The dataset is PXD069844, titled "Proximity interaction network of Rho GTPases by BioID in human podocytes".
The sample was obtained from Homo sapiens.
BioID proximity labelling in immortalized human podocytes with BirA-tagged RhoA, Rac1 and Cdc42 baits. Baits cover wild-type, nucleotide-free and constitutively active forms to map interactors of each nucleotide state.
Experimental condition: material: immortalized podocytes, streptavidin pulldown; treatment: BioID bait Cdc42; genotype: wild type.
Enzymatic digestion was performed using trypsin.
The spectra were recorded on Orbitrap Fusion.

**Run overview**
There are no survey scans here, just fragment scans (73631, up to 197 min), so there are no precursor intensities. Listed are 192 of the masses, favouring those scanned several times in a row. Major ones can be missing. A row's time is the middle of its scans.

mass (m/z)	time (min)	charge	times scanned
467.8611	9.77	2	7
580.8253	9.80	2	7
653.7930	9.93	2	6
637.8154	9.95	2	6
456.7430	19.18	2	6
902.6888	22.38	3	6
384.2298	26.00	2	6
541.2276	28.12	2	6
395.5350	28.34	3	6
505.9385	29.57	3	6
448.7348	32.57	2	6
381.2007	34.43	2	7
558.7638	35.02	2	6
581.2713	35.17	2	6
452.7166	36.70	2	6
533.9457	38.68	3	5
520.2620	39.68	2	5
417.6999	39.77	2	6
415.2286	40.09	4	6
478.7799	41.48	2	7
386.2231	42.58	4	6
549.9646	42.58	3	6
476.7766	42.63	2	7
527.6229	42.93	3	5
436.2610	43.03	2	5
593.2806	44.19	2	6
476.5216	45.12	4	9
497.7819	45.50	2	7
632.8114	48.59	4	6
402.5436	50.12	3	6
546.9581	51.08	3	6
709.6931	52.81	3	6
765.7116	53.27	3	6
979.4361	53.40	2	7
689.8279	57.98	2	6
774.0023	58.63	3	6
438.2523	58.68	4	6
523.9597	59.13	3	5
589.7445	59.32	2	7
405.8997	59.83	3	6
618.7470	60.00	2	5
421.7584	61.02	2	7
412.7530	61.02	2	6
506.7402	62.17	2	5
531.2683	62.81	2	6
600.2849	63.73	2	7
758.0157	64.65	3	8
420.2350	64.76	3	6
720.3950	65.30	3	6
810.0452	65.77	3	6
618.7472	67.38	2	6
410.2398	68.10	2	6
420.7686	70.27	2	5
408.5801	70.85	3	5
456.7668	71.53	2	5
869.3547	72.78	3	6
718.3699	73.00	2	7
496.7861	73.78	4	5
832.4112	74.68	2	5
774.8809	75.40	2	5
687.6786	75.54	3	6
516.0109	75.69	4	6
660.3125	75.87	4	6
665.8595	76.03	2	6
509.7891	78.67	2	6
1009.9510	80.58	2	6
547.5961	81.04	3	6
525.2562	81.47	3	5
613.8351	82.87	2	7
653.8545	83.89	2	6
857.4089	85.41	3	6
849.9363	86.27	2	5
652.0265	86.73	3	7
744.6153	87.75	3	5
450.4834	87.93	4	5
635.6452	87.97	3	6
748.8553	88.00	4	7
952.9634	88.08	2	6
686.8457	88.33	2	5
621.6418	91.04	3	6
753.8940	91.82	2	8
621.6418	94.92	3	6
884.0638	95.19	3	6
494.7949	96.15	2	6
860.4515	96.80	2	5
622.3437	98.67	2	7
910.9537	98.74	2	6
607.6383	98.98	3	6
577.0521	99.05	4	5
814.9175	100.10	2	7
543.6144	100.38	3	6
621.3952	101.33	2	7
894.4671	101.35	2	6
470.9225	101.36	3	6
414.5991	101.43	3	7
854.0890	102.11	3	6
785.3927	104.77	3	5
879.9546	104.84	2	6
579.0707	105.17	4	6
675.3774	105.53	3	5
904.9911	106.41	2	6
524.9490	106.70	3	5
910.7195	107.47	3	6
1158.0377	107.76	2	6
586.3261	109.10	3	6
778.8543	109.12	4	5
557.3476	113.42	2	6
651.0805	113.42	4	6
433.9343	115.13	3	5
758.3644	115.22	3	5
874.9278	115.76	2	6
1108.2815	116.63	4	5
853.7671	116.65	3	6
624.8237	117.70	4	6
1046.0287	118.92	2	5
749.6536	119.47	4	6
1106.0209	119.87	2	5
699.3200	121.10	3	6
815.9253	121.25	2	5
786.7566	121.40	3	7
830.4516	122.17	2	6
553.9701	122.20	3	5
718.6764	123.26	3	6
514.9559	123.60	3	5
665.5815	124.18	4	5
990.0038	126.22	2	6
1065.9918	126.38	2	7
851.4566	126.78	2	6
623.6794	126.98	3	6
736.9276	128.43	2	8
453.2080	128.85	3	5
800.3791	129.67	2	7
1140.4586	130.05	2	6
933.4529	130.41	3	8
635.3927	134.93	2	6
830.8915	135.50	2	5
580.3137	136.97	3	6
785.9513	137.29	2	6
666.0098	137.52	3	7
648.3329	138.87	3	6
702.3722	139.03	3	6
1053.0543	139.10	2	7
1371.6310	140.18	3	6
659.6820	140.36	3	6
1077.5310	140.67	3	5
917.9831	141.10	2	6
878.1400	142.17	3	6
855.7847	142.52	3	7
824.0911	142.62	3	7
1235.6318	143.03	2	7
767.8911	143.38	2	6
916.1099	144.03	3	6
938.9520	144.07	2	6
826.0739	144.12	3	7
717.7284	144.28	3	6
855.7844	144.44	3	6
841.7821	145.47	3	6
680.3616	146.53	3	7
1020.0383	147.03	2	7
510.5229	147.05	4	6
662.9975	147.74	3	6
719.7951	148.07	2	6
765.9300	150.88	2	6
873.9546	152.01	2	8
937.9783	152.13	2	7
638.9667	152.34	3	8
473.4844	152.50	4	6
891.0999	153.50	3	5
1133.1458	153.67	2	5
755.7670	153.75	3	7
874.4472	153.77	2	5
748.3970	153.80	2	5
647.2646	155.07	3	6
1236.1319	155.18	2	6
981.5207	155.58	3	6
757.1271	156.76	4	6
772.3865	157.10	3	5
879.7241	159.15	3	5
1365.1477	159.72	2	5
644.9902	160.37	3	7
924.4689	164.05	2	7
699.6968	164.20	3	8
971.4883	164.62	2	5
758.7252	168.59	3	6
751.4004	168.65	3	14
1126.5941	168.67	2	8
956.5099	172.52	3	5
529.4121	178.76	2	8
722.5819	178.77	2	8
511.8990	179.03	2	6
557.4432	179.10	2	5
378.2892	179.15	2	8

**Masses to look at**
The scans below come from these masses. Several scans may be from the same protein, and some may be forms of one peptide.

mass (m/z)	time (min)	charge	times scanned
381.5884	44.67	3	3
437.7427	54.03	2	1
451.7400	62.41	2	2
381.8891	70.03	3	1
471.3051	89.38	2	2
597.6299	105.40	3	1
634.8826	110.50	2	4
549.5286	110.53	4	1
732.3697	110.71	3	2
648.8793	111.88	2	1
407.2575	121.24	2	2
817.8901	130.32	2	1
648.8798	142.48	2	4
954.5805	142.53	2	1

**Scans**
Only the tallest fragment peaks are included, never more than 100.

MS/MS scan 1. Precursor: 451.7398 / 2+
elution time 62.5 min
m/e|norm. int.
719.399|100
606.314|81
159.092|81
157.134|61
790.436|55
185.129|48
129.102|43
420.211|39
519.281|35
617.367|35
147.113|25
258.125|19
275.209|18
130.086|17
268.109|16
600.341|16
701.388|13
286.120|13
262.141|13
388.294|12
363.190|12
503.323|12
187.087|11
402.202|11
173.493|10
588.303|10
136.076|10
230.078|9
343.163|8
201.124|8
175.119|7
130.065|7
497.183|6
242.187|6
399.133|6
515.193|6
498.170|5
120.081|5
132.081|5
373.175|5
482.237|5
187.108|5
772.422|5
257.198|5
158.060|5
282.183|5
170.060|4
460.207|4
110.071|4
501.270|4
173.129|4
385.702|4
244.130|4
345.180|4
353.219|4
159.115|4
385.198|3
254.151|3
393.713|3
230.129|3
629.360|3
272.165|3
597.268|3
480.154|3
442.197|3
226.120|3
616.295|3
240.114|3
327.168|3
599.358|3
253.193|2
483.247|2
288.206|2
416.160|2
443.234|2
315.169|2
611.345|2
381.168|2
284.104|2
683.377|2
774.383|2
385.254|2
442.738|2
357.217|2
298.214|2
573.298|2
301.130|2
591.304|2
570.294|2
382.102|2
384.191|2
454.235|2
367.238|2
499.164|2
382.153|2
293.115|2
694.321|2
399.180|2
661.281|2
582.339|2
First choice: [+27.9949]-AWNDIKK
Est. probability: 65%
Lower-ranked matches: none
Interpreted peaks: 147.113 y1, 275.209 y2, 388.294 y3, 503.323 y4, 617.367 y5, 286.120 b2, 515.193 b4, 129.102 y1-H2O, 130.086 y1-NH3, 257.198 y2-H2O, 599.358 y5-H2O, 600.341 y5-NH3, 393.713 y6-NH3 2+, 268.109 b2-H2O, 382.153 b3-H2O, 497.183 b4-H2O, 498.170 b4-NH3, 258.125 a2, 442.738 precursor-H2O 2+, 443.234 precursor-NH3 2+, 343.163 internal NDI, 357.217 internal DIK, 416.160 internal WND, 159.092 imm W

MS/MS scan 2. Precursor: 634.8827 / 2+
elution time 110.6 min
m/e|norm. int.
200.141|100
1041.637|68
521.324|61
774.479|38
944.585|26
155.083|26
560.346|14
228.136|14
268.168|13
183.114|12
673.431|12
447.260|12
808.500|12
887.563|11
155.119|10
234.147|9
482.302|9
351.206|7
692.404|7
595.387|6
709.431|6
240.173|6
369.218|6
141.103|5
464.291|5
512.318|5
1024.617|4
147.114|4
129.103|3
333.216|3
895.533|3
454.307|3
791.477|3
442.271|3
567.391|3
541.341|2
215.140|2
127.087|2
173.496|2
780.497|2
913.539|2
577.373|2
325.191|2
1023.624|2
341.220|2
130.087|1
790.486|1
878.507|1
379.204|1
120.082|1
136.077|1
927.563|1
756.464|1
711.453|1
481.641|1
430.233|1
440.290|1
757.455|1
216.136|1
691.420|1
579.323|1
First choice: NIPGITLLNVSK
Est. probability: 99%
Lower-ranked matches: none
Interpreted peaks: 147.114 y1, 234.147 y2, 333.216 y3, 447.260 y4, 560.346 y5, 673.431 y6, 774.479 y7, 887.563 y8, 944.585 y9, 1041.637 y10, 521.324 y10 2+, 228.136 b2, 325.191 b3, 709.431 b7, 129.103 y1-H2O, 130.087 y1-NH3, 216.136 y2-H2O, 430.233 y4-NH3, 756.464 y7-H2O, 757.455 y7-NH3, 927.563 y9-NH3, 1023.624 y10-H2O, 1024.617 y10-NH3, 512.318 y10-H2O 2+, 579.323 b6-NH3, 691.420 b7-H2O, 692.404 b7-NH3, 200.141 a2, 127.087 internal PG-CO, 155.083 internal PG, 215.140 internal IT, 268.168 internal IPG, 341.220 internal LLN, 369.218 internal PGIT, 440.290 internal LLNV, 442.271 internal TLLN, 482.302 internal PGITL, 595.387 internal PGITLL

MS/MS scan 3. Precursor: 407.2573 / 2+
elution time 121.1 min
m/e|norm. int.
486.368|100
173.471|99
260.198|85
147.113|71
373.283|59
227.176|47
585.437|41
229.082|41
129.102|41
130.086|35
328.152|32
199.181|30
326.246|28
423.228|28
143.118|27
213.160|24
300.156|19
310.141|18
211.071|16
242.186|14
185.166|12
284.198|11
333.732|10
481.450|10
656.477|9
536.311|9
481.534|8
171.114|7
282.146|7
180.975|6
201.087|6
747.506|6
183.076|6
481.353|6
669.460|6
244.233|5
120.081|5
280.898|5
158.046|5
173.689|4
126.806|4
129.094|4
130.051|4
First choice: [+27.9949]-EAVLLLK
Est. probability: 70%
Lower-ranked matches: none
Interpreted peaks: 147.113 y1, 260.198 y2, 373.283 y3, 486.368 y4, 585.437 y5, 656.477 y6, 158.046 b1, 229.082 b2, 328.152 b3, 129.102 y1-H2O, 130.086 y1-NH3, 242.186 y2-H2O, 211.071 b2-H2O, 310.141 b3-H2O, 423.228 b4-H2O, 536.311 b5-H2O, 130.051 a1, 201.087 a2, 300.156 a3, 143.118 internal AV-CO, 171.114 internal AV, 185.166 internal VL-CO, 199.181 internal LL-CO, 213.160 internal VL, 227.176 internal LL, 284.198 internal AVL, 326.246 internal VLL

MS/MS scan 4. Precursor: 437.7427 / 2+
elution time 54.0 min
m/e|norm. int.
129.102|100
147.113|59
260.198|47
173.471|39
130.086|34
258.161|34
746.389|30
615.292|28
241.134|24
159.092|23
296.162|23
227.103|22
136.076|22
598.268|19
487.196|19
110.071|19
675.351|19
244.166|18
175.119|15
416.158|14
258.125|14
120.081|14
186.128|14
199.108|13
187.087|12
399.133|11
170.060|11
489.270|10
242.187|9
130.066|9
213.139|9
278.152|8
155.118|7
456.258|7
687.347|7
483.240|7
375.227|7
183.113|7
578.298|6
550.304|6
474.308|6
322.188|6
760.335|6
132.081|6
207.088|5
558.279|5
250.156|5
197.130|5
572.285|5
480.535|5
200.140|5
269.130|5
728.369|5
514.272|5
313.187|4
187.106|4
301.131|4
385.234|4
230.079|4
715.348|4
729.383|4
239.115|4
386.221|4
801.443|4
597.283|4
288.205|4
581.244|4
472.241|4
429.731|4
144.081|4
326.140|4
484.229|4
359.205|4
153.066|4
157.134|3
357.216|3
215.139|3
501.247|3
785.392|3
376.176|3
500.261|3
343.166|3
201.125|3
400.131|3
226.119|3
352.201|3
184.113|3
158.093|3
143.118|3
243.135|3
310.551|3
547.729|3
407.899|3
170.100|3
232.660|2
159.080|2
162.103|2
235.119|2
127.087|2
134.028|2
First choice: KAWNDIK
Est. probability: 99%
Lower-ranked matches: none
Interpreted peaks: 147.113 y1, 260.198 y2, 375.227 y3, 489.270 y4, 675.351 y5, 746.389 y6, 200.140 b2, 386.221 b3, 500.261 b4, 615.292 b5, 728.369 b6, 129.102 y1-H2O, 130.086 y1-NH3, 242.187 y2-H2O, 357.216 y3-H2O, 472.241 y4-NH3, 183.113 b2-NH3, 483.240 b4-NH3, 597.283 b5-H2O, 598.268 b5-NH3, 416.158 internal WND, 487.196 internal AWND, 159.092 imm W

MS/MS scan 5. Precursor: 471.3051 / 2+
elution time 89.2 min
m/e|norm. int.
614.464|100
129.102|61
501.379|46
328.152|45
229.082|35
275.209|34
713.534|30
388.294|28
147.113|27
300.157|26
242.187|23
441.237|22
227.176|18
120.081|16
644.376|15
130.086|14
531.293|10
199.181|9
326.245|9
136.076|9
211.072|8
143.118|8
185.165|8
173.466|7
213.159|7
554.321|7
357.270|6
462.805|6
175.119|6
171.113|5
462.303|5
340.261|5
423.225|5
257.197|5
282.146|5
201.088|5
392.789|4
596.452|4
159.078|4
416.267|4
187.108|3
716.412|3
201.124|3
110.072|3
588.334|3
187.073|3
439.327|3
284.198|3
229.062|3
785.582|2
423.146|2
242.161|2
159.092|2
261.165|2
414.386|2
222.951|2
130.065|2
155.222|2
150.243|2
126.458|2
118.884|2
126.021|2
First choice: [+27.9949]-EAVLLLKK
Est. probability: 90%
Lower-ranked matches: none
Interpreted peaks: 147.113 y1, 275.209 y2, 388.294 y3, 501.379 y4, 614.464 y5, 713.534 y6, 357.270 y6 2+, 392.789 y7 2+, 229.082 b2, 328.152 b3, 441.237 b4, 554.321 b5, 129.102 y1-H2O, 130.086 y1-NH3, 257.197 y2-H2O, 211.072 b2-H2O, 423.225 b4-H2O, 201.088 a2, 300.157 a3, 462.303 precursor-H2O 2+, 143.118 internal AV-CO, 171.113 internal AV, 185.165 internal VL-CO, 199.181 internal LL-CO, 213.159 internal VL, 227.176 internal LL, 242.187 internal LK, 284.198 internal AVL, 326.245 internal VLL, 340.261 internal LLL, 439.327 internal VLLL, 462.805 precursor-H2O 2+ iso1

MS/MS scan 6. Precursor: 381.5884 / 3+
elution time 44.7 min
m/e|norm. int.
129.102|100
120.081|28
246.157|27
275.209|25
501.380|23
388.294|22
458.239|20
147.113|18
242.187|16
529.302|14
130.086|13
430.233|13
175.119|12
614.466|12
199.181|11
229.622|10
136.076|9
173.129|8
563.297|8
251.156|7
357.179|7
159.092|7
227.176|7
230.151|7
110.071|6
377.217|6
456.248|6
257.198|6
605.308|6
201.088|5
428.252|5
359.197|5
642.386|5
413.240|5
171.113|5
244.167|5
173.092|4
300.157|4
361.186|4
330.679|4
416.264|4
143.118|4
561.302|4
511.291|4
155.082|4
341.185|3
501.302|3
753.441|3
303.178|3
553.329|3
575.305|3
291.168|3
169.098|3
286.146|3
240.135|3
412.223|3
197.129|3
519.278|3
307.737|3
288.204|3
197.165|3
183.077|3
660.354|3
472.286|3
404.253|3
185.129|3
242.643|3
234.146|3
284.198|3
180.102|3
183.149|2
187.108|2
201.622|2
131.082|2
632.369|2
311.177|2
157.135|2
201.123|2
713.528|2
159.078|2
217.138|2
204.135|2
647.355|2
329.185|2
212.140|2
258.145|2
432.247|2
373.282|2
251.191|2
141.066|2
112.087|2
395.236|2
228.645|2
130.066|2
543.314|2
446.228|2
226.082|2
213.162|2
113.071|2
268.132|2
Compared with scan 5, the neutral mass is about 201.15 Da heavier. Recurring here: scan 5's y1, y2, y3, y4, y5 and y6. Shifted by that mass: that scan's b2 to 430.233 (b4 here), b3 to 529.302 (b5 here), b4 to 642.386 (b6 here).
First choice: TKEAVLLLKK
Est. probability: 99%
Lower-ranked matches: none
Interpreted peaks: 147.113 y1, 275.209 y2, 388.294 y3, 501.380 y4, 251.191 y4 2+, 614.466 y5, 307.737 y5 2+, 713.528 y6, 230.151 b2, 359.197 b3, 180.102 b3 2+, 430.233 b4, 529.302 b5, 642.386 b6, 129.102 y1-H2O, 130.086 y1-NH3, 257.198 y2-H2O, 212.140 b2-H2O, 341.185 b3-H2O, 412.223 b4-H2O, 511.291 b5-H2O, 284.198 internal AVL, 300.157 internal EAV, 329.185 internal KEA, 413.240 internal EAVL, 428.252 internal KEAV

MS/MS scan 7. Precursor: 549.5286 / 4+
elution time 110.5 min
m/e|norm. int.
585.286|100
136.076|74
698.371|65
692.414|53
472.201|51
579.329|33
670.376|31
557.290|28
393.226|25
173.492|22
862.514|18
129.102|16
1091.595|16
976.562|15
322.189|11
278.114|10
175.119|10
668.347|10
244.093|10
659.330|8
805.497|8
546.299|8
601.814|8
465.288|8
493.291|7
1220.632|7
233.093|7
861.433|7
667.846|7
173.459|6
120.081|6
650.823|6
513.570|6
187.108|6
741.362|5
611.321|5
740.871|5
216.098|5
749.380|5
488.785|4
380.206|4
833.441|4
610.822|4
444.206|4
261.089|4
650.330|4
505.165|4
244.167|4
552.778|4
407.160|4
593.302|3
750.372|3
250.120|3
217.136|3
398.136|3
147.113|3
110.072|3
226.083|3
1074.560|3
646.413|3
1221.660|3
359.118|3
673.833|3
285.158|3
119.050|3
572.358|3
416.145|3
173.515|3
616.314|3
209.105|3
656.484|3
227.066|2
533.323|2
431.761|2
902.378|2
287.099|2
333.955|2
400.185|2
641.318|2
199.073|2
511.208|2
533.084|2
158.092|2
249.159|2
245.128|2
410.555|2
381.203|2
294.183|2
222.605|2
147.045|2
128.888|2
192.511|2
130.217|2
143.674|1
First choice: RGPC[+58.0055]IIYNEDNGIIK[+58.0055]AFR
Est. probability: 75%
Lower-ranked matches: none
Interpreted peaks: 175.119 y1, 322.189 y2, 393.226 y3, 579.329 y4, 692.414 y5, 805.497 y6, 862.514 y7, 431.761 y7 2+, 976.562 y8, 488.785 y8 2+, 1091.595 y9, 546.299 y9 2+, 1220.632 y10, 610.822 y10 2+, 667.846 y11 2+, 749.380 y12 2+, 472.201 b4, 585.286 b5, 698.371 b6, 861.433 b7, 158.092 y1-NH3, 1074.560 y9-NH3, 601.814 y10-H2O 2+, 659.330 y11-NH3 2+, 444.206 a4, 557.290 a5, 670.376 a6, 833.441 a7, 216.098 internal NE-CO, 226.083 internal NE-H2O, 244.093 internal NE, 250.120 internal YN-CO, 278.114 internal YN, 285.158 internal NGI, 287.099 internal DNG, 400.185 internal DNGI, 407.160 internal YNE, 416.145 internal EDNG, 120.081 imm F, 136.076 imm Y, 611.321 y10 2+ iso1, 668.347 y11 2+ iso1

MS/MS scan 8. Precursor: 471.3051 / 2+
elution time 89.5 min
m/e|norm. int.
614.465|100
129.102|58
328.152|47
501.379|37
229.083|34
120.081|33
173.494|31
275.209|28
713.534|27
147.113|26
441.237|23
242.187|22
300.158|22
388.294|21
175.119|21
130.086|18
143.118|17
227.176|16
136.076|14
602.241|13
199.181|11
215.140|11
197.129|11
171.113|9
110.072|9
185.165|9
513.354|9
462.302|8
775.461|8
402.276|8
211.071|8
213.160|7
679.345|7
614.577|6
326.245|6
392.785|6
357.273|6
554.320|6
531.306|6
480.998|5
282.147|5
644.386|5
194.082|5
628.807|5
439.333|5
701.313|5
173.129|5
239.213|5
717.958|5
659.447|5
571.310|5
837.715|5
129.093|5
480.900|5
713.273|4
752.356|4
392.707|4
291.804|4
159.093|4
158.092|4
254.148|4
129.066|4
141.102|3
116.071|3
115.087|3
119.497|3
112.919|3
Same precursor as scan 5 and at about the same time. Shared peaks include scan 5's y1, y2, y3, y4, y5, y6, y6 2+ and y7 2+.
First choice: [+27.9949]-EAVLLLKK
Est. probability: 90%
Lower-ranked matches: none
Interpreted peaks: 147.113 y1, 275.209 y2, 388.294 y3, 501.379 y4, 614.465 y5, 713.534 y6, 357.273 y6 2+, 392.785 y7 2+, 229.083 b2, 328.152 b3, 441.237 b4, 554.320 b5, 129.102 y1-H2O, 130.086 y1-NH3, 211.071 b2-H2O, 300.158 a3, 462.302 precursor-H2O 2+, 143.118 internal AV-CO, 171.113 internal AV, 185.165 internal VL-CO, 199.181 internal LL-CO, 213.160 internal VL, 227.176 internal LL, 242.187 internal LK, 326.245 internal VLL, 439.333 internal VLLL

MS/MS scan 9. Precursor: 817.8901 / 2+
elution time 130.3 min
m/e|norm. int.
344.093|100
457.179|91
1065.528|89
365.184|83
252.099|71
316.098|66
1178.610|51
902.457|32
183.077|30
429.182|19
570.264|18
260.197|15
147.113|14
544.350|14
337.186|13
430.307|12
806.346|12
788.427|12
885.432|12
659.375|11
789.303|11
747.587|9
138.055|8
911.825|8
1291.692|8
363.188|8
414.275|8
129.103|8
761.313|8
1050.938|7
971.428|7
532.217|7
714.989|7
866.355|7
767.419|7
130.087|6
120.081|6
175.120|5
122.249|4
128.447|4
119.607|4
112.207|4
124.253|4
First choice: [+27.9949]-GPC[+58.0055]IIYNEDNGIIK
Est. probability: 90%
Lower-ranked matches: none
Interpreted peaks: 147.113 y1, 260.197 y2, 430.307 y4, 544.350 y5, 659.375 y6, 788.427 y7, 902.457 y8, 1065.528 y9, 1178.610 y10, 1291.692 y11, 183.077 b2, 344.093 b3, 457.179 b4, 570.264 b5, 129.103 y1-H2O, 130.087 y1-NH3, 885.432 y8-NH3, 316.098 a3, 429.182 a4

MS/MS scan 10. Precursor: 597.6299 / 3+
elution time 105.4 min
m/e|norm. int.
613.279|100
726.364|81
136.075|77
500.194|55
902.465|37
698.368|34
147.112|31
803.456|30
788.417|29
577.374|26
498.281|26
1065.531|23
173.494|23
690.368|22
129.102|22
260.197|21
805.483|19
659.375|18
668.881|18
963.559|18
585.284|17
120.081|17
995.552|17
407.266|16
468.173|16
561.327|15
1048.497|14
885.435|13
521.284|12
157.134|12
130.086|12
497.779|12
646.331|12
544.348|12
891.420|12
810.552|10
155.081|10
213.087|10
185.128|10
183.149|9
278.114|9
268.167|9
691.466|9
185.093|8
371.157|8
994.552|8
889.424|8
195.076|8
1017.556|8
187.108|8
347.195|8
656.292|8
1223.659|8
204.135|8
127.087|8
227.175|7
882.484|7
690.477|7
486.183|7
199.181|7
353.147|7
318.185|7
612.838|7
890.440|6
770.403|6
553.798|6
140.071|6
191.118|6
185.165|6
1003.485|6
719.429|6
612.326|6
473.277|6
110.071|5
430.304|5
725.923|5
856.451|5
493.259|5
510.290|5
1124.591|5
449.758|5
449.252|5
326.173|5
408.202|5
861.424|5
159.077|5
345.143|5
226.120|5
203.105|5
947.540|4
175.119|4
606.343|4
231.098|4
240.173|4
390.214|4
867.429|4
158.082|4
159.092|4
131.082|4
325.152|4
Against scan 9, the neutral mass is about 156.10 Da heavier. Recurring here: scan 9's y1, y2, y4, y5, y6, y7, y8 and y9. Moved by the same mass: that scan's b3 to 500.194 (b4 here), b4 to 613.279 (b5 here), b5 to 726.364 (b6 here).
First choice: [+27.9949]-RGPC[+58.0055]IIYNEDNGIIK
Est. probability: 85%
Lower-ranked matches: none
Interpreted peaks: 147.112 y1, 260.197 y2, 430.304 y4, 544.348 y5, 659.375 y6, 788.417 y7, 902.465 y8, 1065.531 y9, 500.194 b4, 613.279 b5, 726.364 b6, 889.424 b7, 1003.485 b8, 129.102 y1-H2O, 130.086 y1-NH3, 770.403 y7-H2O, 885.435 y8-NH3, 1048.497 y9-NH3, 585.284 a5, 698.368 a6, 127.087 internal GP-CO, 155.081 internal GP, 199.181 internal II-CO, 227.175 internal II, 278.114 internal YN, 136.075 imm Y

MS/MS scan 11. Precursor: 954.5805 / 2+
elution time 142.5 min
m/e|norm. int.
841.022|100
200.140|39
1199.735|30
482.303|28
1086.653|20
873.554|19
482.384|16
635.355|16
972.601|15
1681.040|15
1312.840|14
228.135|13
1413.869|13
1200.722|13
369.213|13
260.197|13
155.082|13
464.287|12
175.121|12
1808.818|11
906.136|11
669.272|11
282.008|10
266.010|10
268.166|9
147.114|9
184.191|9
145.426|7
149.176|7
Compared with scan 2, this peptide measures about 639.40 Da heavier. Recurring here: scan 2's b2 and y1. Moved by the same mass: that scan's y2 to 873.554 (y7 here), y3 to 972.601 (y8 here), y4 to 1086.653 (y9 here), y5 to 1199.735 (y10 here), y6 to 1312.840 (y11 here).
First choice: NIPGITLLNVSK[+58.0055]LNILK
Est. probability: 70%
Lower-ranked matches: none
Interpreted peaks: 147.114 y1, 260.197 y2, 873.554 y7, 972.601 y8, 1086.653 y9, 1199.735 y10, 1312.840 y11, 1413.869 y12, 1681.040 y15, 841.022 y15 2+, 228.135 b2, 200.140 a2, 155.082 internal PG, 268.166 internal IPG, 369.213 internal PGIT

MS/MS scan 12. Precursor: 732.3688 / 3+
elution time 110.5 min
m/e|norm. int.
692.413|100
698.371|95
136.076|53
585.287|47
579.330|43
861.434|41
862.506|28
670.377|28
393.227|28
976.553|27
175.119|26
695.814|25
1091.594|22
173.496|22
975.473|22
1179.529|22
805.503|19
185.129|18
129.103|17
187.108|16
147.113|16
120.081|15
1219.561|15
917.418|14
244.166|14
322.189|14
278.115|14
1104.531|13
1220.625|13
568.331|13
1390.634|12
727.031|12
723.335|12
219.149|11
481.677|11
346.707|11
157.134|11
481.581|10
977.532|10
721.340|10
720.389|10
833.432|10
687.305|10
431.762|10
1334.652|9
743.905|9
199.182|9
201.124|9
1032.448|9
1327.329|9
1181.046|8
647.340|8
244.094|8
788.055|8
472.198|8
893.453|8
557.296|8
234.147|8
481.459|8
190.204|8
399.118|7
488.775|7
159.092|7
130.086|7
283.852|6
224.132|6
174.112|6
First choice: RGPC[+58.0055]IIYNEDNGIIK[+58.0055]AFR
Est. probability: 75%
Lower-ranked matches: none
Interpreted peaks: 175.119 y1, 322.189 y2, 393.227 y3, 579.330 y4, 692.413 y5, 346.707 y5 2+, 805.503 y6, 862.506 y7, 431.762 y7 2+, 976.553 y8, 488.775 y8 2+, 1091.594 y9, 1220.625 y10, 1334.652 y11, 472.198 b4, 585.287 b5, 698.371 b6, 861.434 b7, 975.473 b8, 1104.531 b9, 1219.561 b10, 1390.634 b12, 695.814 b12 2+, 687.305 b12-NH3 2+, 670.377 a6, 244.094 internal NE, 278.115 internal YN, 120.081 imm F, 136.076 imm Y

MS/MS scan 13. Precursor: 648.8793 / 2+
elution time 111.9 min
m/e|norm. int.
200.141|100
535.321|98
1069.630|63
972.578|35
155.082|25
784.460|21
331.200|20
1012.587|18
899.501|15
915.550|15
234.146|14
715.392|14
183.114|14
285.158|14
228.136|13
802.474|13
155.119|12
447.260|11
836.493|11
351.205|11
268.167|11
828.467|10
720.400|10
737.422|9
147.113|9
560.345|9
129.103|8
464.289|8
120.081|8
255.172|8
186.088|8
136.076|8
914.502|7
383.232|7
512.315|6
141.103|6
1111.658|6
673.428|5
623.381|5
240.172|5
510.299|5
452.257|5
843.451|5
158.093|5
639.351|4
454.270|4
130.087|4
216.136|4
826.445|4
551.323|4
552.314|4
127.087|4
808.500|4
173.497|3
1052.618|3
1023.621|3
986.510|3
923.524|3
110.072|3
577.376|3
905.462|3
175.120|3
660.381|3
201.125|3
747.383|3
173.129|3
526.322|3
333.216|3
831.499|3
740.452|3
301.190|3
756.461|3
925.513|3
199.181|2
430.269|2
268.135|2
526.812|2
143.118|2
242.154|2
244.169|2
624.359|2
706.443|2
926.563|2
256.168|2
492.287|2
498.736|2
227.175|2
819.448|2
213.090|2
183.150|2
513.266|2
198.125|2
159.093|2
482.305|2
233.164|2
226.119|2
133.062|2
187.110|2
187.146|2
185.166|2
Against scan 2, this peptide measures about 27.99 Da heavier. The peaks in common include scan 2's b2, y1, y2, y3, y4, y5 and y6. Moved by the same mass: scan 2's b7 to 737.422, y7 to 802.474, y8 to 915.550, y9 to 972.578, y10 to 1069.630.
First choice: NIPGIT[+27.9949]LLNVSK
Est. probability: 90%
Lower-ranked matches: none
Interpreted peaks: 147.113 y1, 234.146 y2, 333.216 y3, 447.260 y4, 560.345 y5, 673.428 y6, 802.474 y7, 915.550 y8, 972.578 y9, 1069.630 y10, 535.321 y10 2+, 228.136 b2, 737.422 b7, 129.103 y1-H2O, 130.087 y1-NH3, 216.136 y2-H2O, 784.460 y7-H2O, 1052.618 y10-NH3, 526.812 y10-NH3 2+, 720.400 b7-NH3, 200.141 a2, 127.087 internal PG-CO, 155.082 internal PG, 187.110 internal VS, 199.181 internal LL-CO, 227.175 internal LL, 268.167 internal IPG, 623.381 internal PGIT[+27.9949]LL

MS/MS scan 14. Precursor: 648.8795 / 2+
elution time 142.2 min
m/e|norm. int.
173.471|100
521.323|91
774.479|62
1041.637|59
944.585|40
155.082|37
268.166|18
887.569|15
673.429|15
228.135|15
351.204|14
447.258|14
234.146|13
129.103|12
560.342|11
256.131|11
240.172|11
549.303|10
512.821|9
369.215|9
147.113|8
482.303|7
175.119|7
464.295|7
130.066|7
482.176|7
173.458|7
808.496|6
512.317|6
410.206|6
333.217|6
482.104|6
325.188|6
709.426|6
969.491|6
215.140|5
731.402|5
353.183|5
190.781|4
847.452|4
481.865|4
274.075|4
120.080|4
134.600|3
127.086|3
The same precursor as scan 13, but 30 min later. A modification may sit on another residue here, which would move the fragments between the two sites. The peaks in common include that scan's y1, y2, y3, y4, y5 and y6.
First choice: [+27.9949]-NIPGITLLNVSK
Est. probability: 85%
Lower-ranked matches: none
Interpreted peaks: 147.113 y1, 234.146 y2, 333.217 y3, 447.258 y4, 560.342 y5, 673.429 y6, 774.479 y7, 887.569 y8, 944.585 y9, 1041.637 y10, 521.323 y10 2+, 256.131 b2, 353.183 b3, 410.206 b4, 129.103 y1-H2O, 512.317 y10-H2O 2+, 228.135 a2, 325.188 a3, 127.086 internal PG-CO, 155.082 internal PG, 215.140 internal IT, 268.166 internal IPG, 369.215 internal PGIT, 482.303 internal PGITL

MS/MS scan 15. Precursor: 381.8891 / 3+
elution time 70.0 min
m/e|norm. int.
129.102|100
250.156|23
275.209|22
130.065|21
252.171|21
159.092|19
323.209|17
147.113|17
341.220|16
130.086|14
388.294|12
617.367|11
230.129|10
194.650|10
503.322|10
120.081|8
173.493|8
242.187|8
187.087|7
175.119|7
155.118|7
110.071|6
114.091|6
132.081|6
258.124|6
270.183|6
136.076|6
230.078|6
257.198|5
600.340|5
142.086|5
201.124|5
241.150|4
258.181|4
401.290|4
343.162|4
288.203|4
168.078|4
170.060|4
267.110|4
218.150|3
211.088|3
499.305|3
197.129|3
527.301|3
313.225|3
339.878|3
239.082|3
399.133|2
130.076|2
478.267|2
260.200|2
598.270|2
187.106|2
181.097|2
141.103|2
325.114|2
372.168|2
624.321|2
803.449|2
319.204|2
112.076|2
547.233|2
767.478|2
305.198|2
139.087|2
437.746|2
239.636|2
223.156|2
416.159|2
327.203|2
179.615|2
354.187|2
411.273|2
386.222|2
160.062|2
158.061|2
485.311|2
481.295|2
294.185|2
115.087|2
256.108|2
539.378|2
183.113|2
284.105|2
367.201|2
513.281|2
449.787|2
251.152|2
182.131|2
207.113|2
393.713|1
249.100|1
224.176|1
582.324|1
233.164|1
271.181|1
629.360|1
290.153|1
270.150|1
First choice: [+27.9949]-LKAWNDIKK
Est. probability: 90%
Lower-ranked matches: none
Interpreted peaks: 147.113 y1, 275.209 y2, 388.294 y3, 194.650 y3 2+, 503.322 y4, 617.367 y5, 803.449 y6, 437.746 y7 2+, 142.086 b1, 270.183 b2, 341.220 b3, 527.301 b4, 129.102 y1-H2O, 130.086 y1-NH3, 257.198 y2-H2O, 258.181 y2-NH3, 485.311 y4-H2O, 600.340 y5-NH3, 393.713 y6-NH3 2+, 252.171 b2-H2O, 323.209 b3-H2O, 624.321 b5-NH3, 114.091 a1, 242.187 a2, 313.225 a3, 499.305 a4, 343.162 internal NDI, 372.168 internal AWN, 386.222 internal KAW, 416.159 internal WND, 159.092 imm W

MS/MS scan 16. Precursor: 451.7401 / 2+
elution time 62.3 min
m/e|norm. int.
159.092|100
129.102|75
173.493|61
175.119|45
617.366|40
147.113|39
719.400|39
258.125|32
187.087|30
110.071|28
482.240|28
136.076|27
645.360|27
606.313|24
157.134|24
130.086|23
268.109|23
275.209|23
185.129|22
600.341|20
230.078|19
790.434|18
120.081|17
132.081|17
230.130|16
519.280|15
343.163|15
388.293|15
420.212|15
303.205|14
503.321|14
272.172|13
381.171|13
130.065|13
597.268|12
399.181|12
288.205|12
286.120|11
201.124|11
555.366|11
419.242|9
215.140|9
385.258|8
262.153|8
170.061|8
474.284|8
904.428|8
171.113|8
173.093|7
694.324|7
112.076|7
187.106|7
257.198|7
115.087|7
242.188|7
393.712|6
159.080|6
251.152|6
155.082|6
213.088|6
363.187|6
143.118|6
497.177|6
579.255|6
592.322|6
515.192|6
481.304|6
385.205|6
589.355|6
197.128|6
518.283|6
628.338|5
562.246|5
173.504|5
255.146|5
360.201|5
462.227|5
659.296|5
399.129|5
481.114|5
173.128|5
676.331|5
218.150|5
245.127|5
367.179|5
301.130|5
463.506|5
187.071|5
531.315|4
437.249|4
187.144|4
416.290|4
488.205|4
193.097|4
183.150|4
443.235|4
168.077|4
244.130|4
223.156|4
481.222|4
Relative to scan 15, this peptide measures about 241.18 Da lighter. The peaks in common include that scan's y1, y2, y3, y4 and y5. Moved by the same mass: that scan's b4 to 286.120 (b2 here).
First choice: [+27.9949]-AWNDIKK
Est. probability: 80%
Lower-ranked matches: none
Interpreted peaks: 147.113 y1, 275.209 y2, 388.293 y3, 503.321 y4, 617.366 y5, 286.120 b2, 515.192 b4, 129.102 y1-H2O, 130.086 y1-NH3, 257.198 y2-H2O, 600.341 y5-NH3, 393.712 y6-NH3 2+, 268.109 b2-H2O, 497.177 b4-H2O, 258.125 a2, 343.163 internal NDI, 159.092 imm W

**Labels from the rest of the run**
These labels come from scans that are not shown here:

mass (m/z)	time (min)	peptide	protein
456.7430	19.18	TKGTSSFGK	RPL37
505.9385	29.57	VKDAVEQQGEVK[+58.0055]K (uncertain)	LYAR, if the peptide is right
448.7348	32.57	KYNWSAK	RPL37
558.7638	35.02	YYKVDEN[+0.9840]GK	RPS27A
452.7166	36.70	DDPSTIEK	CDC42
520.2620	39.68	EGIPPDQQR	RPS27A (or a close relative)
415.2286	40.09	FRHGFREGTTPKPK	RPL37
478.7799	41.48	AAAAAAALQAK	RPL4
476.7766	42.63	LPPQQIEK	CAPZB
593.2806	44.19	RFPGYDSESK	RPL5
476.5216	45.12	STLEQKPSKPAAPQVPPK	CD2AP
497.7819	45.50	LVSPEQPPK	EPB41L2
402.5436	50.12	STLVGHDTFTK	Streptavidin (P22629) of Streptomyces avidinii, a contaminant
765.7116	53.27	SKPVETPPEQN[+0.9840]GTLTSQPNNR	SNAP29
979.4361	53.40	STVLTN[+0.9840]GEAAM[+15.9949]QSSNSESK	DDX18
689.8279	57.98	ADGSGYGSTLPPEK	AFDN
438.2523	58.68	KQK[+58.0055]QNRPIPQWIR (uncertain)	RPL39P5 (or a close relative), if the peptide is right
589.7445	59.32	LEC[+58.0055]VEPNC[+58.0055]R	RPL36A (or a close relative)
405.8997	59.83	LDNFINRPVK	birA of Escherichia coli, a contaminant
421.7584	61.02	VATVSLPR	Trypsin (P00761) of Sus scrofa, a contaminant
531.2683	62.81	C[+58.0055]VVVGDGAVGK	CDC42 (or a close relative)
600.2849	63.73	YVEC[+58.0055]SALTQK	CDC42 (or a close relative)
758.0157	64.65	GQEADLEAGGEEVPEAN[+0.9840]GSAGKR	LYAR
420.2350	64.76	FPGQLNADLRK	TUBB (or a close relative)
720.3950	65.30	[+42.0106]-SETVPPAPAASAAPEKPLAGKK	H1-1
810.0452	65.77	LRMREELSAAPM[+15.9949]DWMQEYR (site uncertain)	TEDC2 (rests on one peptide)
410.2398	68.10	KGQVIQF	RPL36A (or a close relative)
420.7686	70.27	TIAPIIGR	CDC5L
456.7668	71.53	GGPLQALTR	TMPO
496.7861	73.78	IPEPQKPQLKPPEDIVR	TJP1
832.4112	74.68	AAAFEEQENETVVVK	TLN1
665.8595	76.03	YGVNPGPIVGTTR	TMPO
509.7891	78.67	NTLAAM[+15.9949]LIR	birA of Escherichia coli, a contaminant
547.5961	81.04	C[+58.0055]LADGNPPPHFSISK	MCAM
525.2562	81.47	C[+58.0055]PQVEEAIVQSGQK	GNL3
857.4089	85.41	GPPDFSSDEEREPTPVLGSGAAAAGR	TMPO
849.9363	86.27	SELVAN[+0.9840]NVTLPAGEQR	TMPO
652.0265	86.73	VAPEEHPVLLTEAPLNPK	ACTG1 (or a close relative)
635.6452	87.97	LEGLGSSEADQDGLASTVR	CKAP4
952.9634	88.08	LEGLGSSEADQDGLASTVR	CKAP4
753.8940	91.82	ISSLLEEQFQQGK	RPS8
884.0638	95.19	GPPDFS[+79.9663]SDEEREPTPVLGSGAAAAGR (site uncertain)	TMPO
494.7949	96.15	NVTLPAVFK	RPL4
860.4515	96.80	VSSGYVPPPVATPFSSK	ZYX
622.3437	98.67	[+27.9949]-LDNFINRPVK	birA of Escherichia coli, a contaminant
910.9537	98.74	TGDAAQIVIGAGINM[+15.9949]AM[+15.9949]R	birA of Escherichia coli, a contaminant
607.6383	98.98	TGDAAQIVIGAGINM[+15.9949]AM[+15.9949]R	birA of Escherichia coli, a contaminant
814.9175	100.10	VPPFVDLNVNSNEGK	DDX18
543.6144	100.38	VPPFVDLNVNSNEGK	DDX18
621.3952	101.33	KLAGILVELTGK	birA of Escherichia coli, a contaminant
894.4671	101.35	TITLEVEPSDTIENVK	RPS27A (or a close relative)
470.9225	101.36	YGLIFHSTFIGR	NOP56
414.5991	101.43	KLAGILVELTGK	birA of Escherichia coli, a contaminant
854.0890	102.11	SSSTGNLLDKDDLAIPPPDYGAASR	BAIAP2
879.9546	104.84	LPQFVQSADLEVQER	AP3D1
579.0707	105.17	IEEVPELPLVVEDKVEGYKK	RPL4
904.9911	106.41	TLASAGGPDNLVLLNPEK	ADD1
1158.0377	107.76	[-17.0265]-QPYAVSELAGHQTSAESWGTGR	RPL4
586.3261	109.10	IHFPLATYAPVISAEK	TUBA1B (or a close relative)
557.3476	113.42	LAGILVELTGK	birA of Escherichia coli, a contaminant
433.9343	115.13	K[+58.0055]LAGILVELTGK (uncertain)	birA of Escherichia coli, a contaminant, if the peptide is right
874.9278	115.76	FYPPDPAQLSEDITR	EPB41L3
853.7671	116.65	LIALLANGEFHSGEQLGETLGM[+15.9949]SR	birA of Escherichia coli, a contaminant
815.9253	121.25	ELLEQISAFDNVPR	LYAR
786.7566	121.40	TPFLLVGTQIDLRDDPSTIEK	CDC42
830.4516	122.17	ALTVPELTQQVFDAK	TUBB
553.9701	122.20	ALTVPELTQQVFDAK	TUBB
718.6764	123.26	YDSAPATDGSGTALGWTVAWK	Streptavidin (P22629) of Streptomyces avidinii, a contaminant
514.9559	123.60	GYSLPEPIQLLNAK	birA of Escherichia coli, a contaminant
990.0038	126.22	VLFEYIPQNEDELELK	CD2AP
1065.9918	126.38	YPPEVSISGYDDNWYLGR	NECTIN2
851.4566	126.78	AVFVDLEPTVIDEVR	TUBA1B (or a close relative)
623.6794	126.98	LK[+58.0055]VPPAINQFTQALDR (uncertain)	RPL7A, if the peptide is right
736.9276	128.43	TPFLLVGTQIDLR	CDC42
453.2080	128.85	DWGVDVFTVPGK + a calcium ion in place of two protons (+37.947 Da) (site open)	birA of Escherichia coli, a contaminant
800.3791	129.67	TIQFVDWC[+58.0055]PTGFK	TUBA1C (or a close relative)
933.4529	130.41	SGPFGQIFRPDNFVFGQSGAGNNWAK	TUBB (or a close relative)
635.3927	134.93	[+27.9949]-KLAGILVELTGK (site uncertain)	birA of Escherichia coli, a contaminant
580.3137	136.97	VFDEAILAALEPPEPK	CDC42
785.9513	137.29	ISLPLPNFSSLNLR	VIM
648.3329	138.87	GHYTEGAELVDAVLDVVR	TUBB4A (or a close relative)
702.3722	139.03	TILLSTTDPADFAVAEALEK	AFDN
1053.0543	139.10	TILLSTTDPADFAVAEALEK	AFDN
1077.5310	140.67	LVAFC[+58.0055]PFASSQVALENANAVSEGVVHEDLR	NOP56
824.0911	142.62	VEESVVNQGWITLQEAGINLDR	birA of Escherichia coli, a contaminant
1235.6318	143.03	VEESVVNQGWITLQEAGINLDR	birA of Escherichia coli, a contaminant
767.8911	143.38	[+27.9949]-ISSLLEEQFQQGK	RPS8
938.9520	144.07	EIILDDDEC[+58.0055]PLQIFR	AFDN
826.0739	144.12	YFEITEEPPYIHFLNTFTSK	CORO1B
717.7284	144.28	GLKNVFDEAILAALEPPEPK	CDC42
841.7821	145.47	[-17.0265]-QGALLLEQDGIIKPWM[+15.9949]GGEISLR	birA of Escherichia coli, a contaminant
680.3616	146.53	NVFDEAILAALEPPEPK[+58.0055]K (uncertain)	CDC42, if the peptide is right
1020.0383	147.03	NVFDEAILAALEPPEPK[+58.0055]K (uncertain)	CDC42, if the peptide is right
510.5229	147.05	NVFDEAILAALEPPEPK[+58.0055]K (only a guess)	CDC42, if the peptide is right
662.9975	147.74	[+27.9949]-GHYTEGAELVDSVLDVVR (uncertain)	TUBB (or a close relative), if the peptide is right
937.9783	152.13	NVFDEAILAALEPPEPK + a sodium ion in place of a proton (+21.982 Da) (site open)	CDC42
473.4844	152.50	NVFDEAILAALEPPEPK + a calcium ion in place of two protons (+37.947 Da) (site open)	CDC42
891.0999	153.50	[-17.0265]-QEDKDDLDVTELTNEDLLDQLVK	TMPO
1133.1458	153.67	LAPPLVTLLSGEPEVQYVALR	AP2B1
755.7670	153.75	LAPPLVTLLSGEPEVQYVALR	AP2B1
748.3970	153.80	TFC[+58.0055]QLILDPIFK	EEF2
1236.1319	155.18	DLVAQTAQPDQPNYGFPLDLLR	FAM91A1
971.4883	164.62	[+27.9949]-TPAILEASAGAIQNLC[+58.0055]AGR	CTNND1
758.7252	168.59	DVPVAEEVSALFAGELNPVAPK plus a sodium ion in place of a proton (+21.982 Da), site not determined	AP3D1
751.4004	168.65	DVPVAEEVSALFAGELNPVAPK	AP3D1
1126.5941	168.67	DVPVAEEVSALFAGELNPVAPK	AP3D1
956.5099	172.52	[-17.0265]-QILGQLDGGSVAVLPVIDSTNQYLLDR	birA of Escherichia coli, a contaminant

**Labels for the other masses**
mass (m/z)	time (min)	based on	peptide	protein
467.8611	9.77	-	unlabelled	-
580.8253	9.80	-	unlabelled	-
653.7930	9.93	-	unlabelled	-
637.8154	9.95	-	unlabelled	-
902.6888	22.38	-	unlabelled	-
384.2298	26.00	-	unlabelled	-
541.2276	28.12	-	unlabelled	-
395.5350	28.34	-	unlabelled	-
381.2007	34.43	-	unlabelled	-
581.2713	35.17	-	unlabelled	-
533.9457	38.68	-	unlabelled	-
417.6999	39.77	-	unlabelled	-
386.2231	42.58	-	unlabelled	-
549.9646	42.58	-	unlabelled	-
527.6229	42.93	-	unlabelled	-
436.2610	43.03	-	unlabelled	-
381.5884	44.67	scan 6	TKEAVLLLKK	RPL4
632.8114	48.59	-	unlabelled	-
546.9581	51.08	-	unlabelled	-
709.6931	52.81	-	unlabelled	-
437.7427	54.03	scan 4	KAWNDIK	RPL4
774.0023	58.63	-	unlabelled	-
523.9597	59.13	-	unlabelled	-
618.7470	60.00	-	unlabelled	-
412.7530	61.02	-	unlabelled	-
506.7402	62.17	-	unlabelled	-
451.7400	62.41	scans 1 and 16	[+27.9949]-AWNDIKK (uncertain)	RPL4, if the peptide is right
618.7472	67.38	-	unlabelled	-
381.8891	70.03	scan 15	[+27.9949]-LKAWNDIKK	RPL4
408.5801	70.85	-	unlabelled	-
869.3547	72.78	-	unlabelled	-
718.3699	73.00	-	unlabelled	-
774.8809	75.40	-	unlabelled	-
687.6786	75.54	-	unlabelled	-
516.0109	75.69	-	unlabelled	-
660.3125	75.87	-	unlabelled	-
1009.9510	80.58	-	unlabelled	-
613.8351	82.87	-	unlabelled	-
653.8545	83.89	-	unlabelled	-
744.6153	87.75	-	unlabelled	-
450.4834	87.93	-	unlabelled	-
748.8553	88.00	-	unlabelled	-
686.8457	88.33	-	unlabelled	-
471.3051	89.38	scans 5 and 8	[+27.9949]-EAVLLLKK	RPL4
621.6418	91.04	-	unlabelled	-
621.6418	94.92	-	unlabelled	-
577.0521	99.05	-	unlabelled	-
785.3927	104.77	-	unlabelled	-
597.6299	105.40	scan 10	[+27.9949]-RGPC[+58.0055]IIYNEDNGIIK	RPL4
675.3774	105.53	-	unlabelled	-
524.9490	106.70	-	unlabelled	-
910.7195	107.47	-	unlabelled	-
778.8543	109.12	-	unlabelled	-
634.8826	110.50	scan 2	NIPGITLLNVSK	RPL4
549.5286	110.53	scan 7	RGPC[+58.0055]IIYNEDNGIIK[+58.0055]AFR (uncertain)	RPL4, if the peptide is right
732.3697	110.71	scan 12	RGPC[+58.0055]IIYNEDNGIIK[+58.0055]AFR (uncertain)	RPL4, if the peptide is right
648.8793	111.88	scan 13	NIPGIT[+27.9949]LLNVSK	RPL4
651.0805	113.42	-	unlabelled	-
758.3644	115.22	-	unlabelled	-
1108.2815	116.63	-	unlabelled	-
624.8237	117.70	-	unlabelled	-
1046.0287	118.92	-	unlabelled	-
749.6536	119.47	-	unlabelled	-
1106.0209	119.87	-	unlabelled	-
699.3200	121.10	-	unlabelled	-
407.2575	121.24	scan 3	[+27.9949]-EAVLLLK (uncertain)	RPL4, if the peptide is right
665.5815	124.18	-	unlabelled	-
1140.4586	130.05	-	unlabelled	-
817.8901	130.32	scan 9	[+27.9949]-GPC[+58.0055]IIYNEDNGIIK	RPL4
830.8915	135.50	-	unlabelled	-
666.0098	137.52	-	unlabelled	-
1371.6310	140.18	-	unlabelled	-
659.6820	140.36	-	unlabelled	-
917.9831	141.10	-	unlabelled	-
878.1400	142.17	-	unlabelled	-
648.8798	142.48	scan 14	[+27.9949]-NIPGITLLNVSK	RPL4
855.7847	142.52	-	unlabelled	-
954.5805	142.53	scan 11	NIPGITLLNVSK[+58.0055]LNILK (uncertain)	RPL4, if the peptide is right
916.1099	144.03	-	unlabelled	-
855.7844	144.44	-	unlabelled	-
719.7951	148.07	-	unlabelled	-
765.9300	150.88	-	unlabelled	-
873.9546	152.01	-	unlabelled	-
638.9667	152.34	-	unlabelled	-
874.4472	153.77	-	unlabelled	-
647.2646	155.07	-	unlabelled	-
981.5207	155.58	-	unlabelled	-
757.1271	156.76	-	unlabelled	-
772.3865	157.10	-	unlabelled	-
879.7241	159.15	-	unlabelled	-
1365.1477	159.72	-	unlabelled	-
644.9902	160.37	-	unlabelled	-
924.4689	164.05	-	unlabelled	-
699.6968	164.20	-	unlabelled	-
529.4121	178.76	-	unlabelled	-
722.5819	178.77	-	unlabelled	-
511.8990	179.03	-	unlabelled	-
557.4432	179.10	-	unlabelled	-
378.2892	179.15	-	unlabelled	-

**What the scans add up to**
- Scans 2, 4, 5, 6, 8, 9, 10, 13, 14 and 15: 7 peptides of Large ribosomal subunit protein uL4 (RPL4, P36578). These scans cover residues 164-182, 205-219 and 223-234 of its 427 residues. Scans 1, 3, 7, 11, 12 and 16 may belong here too.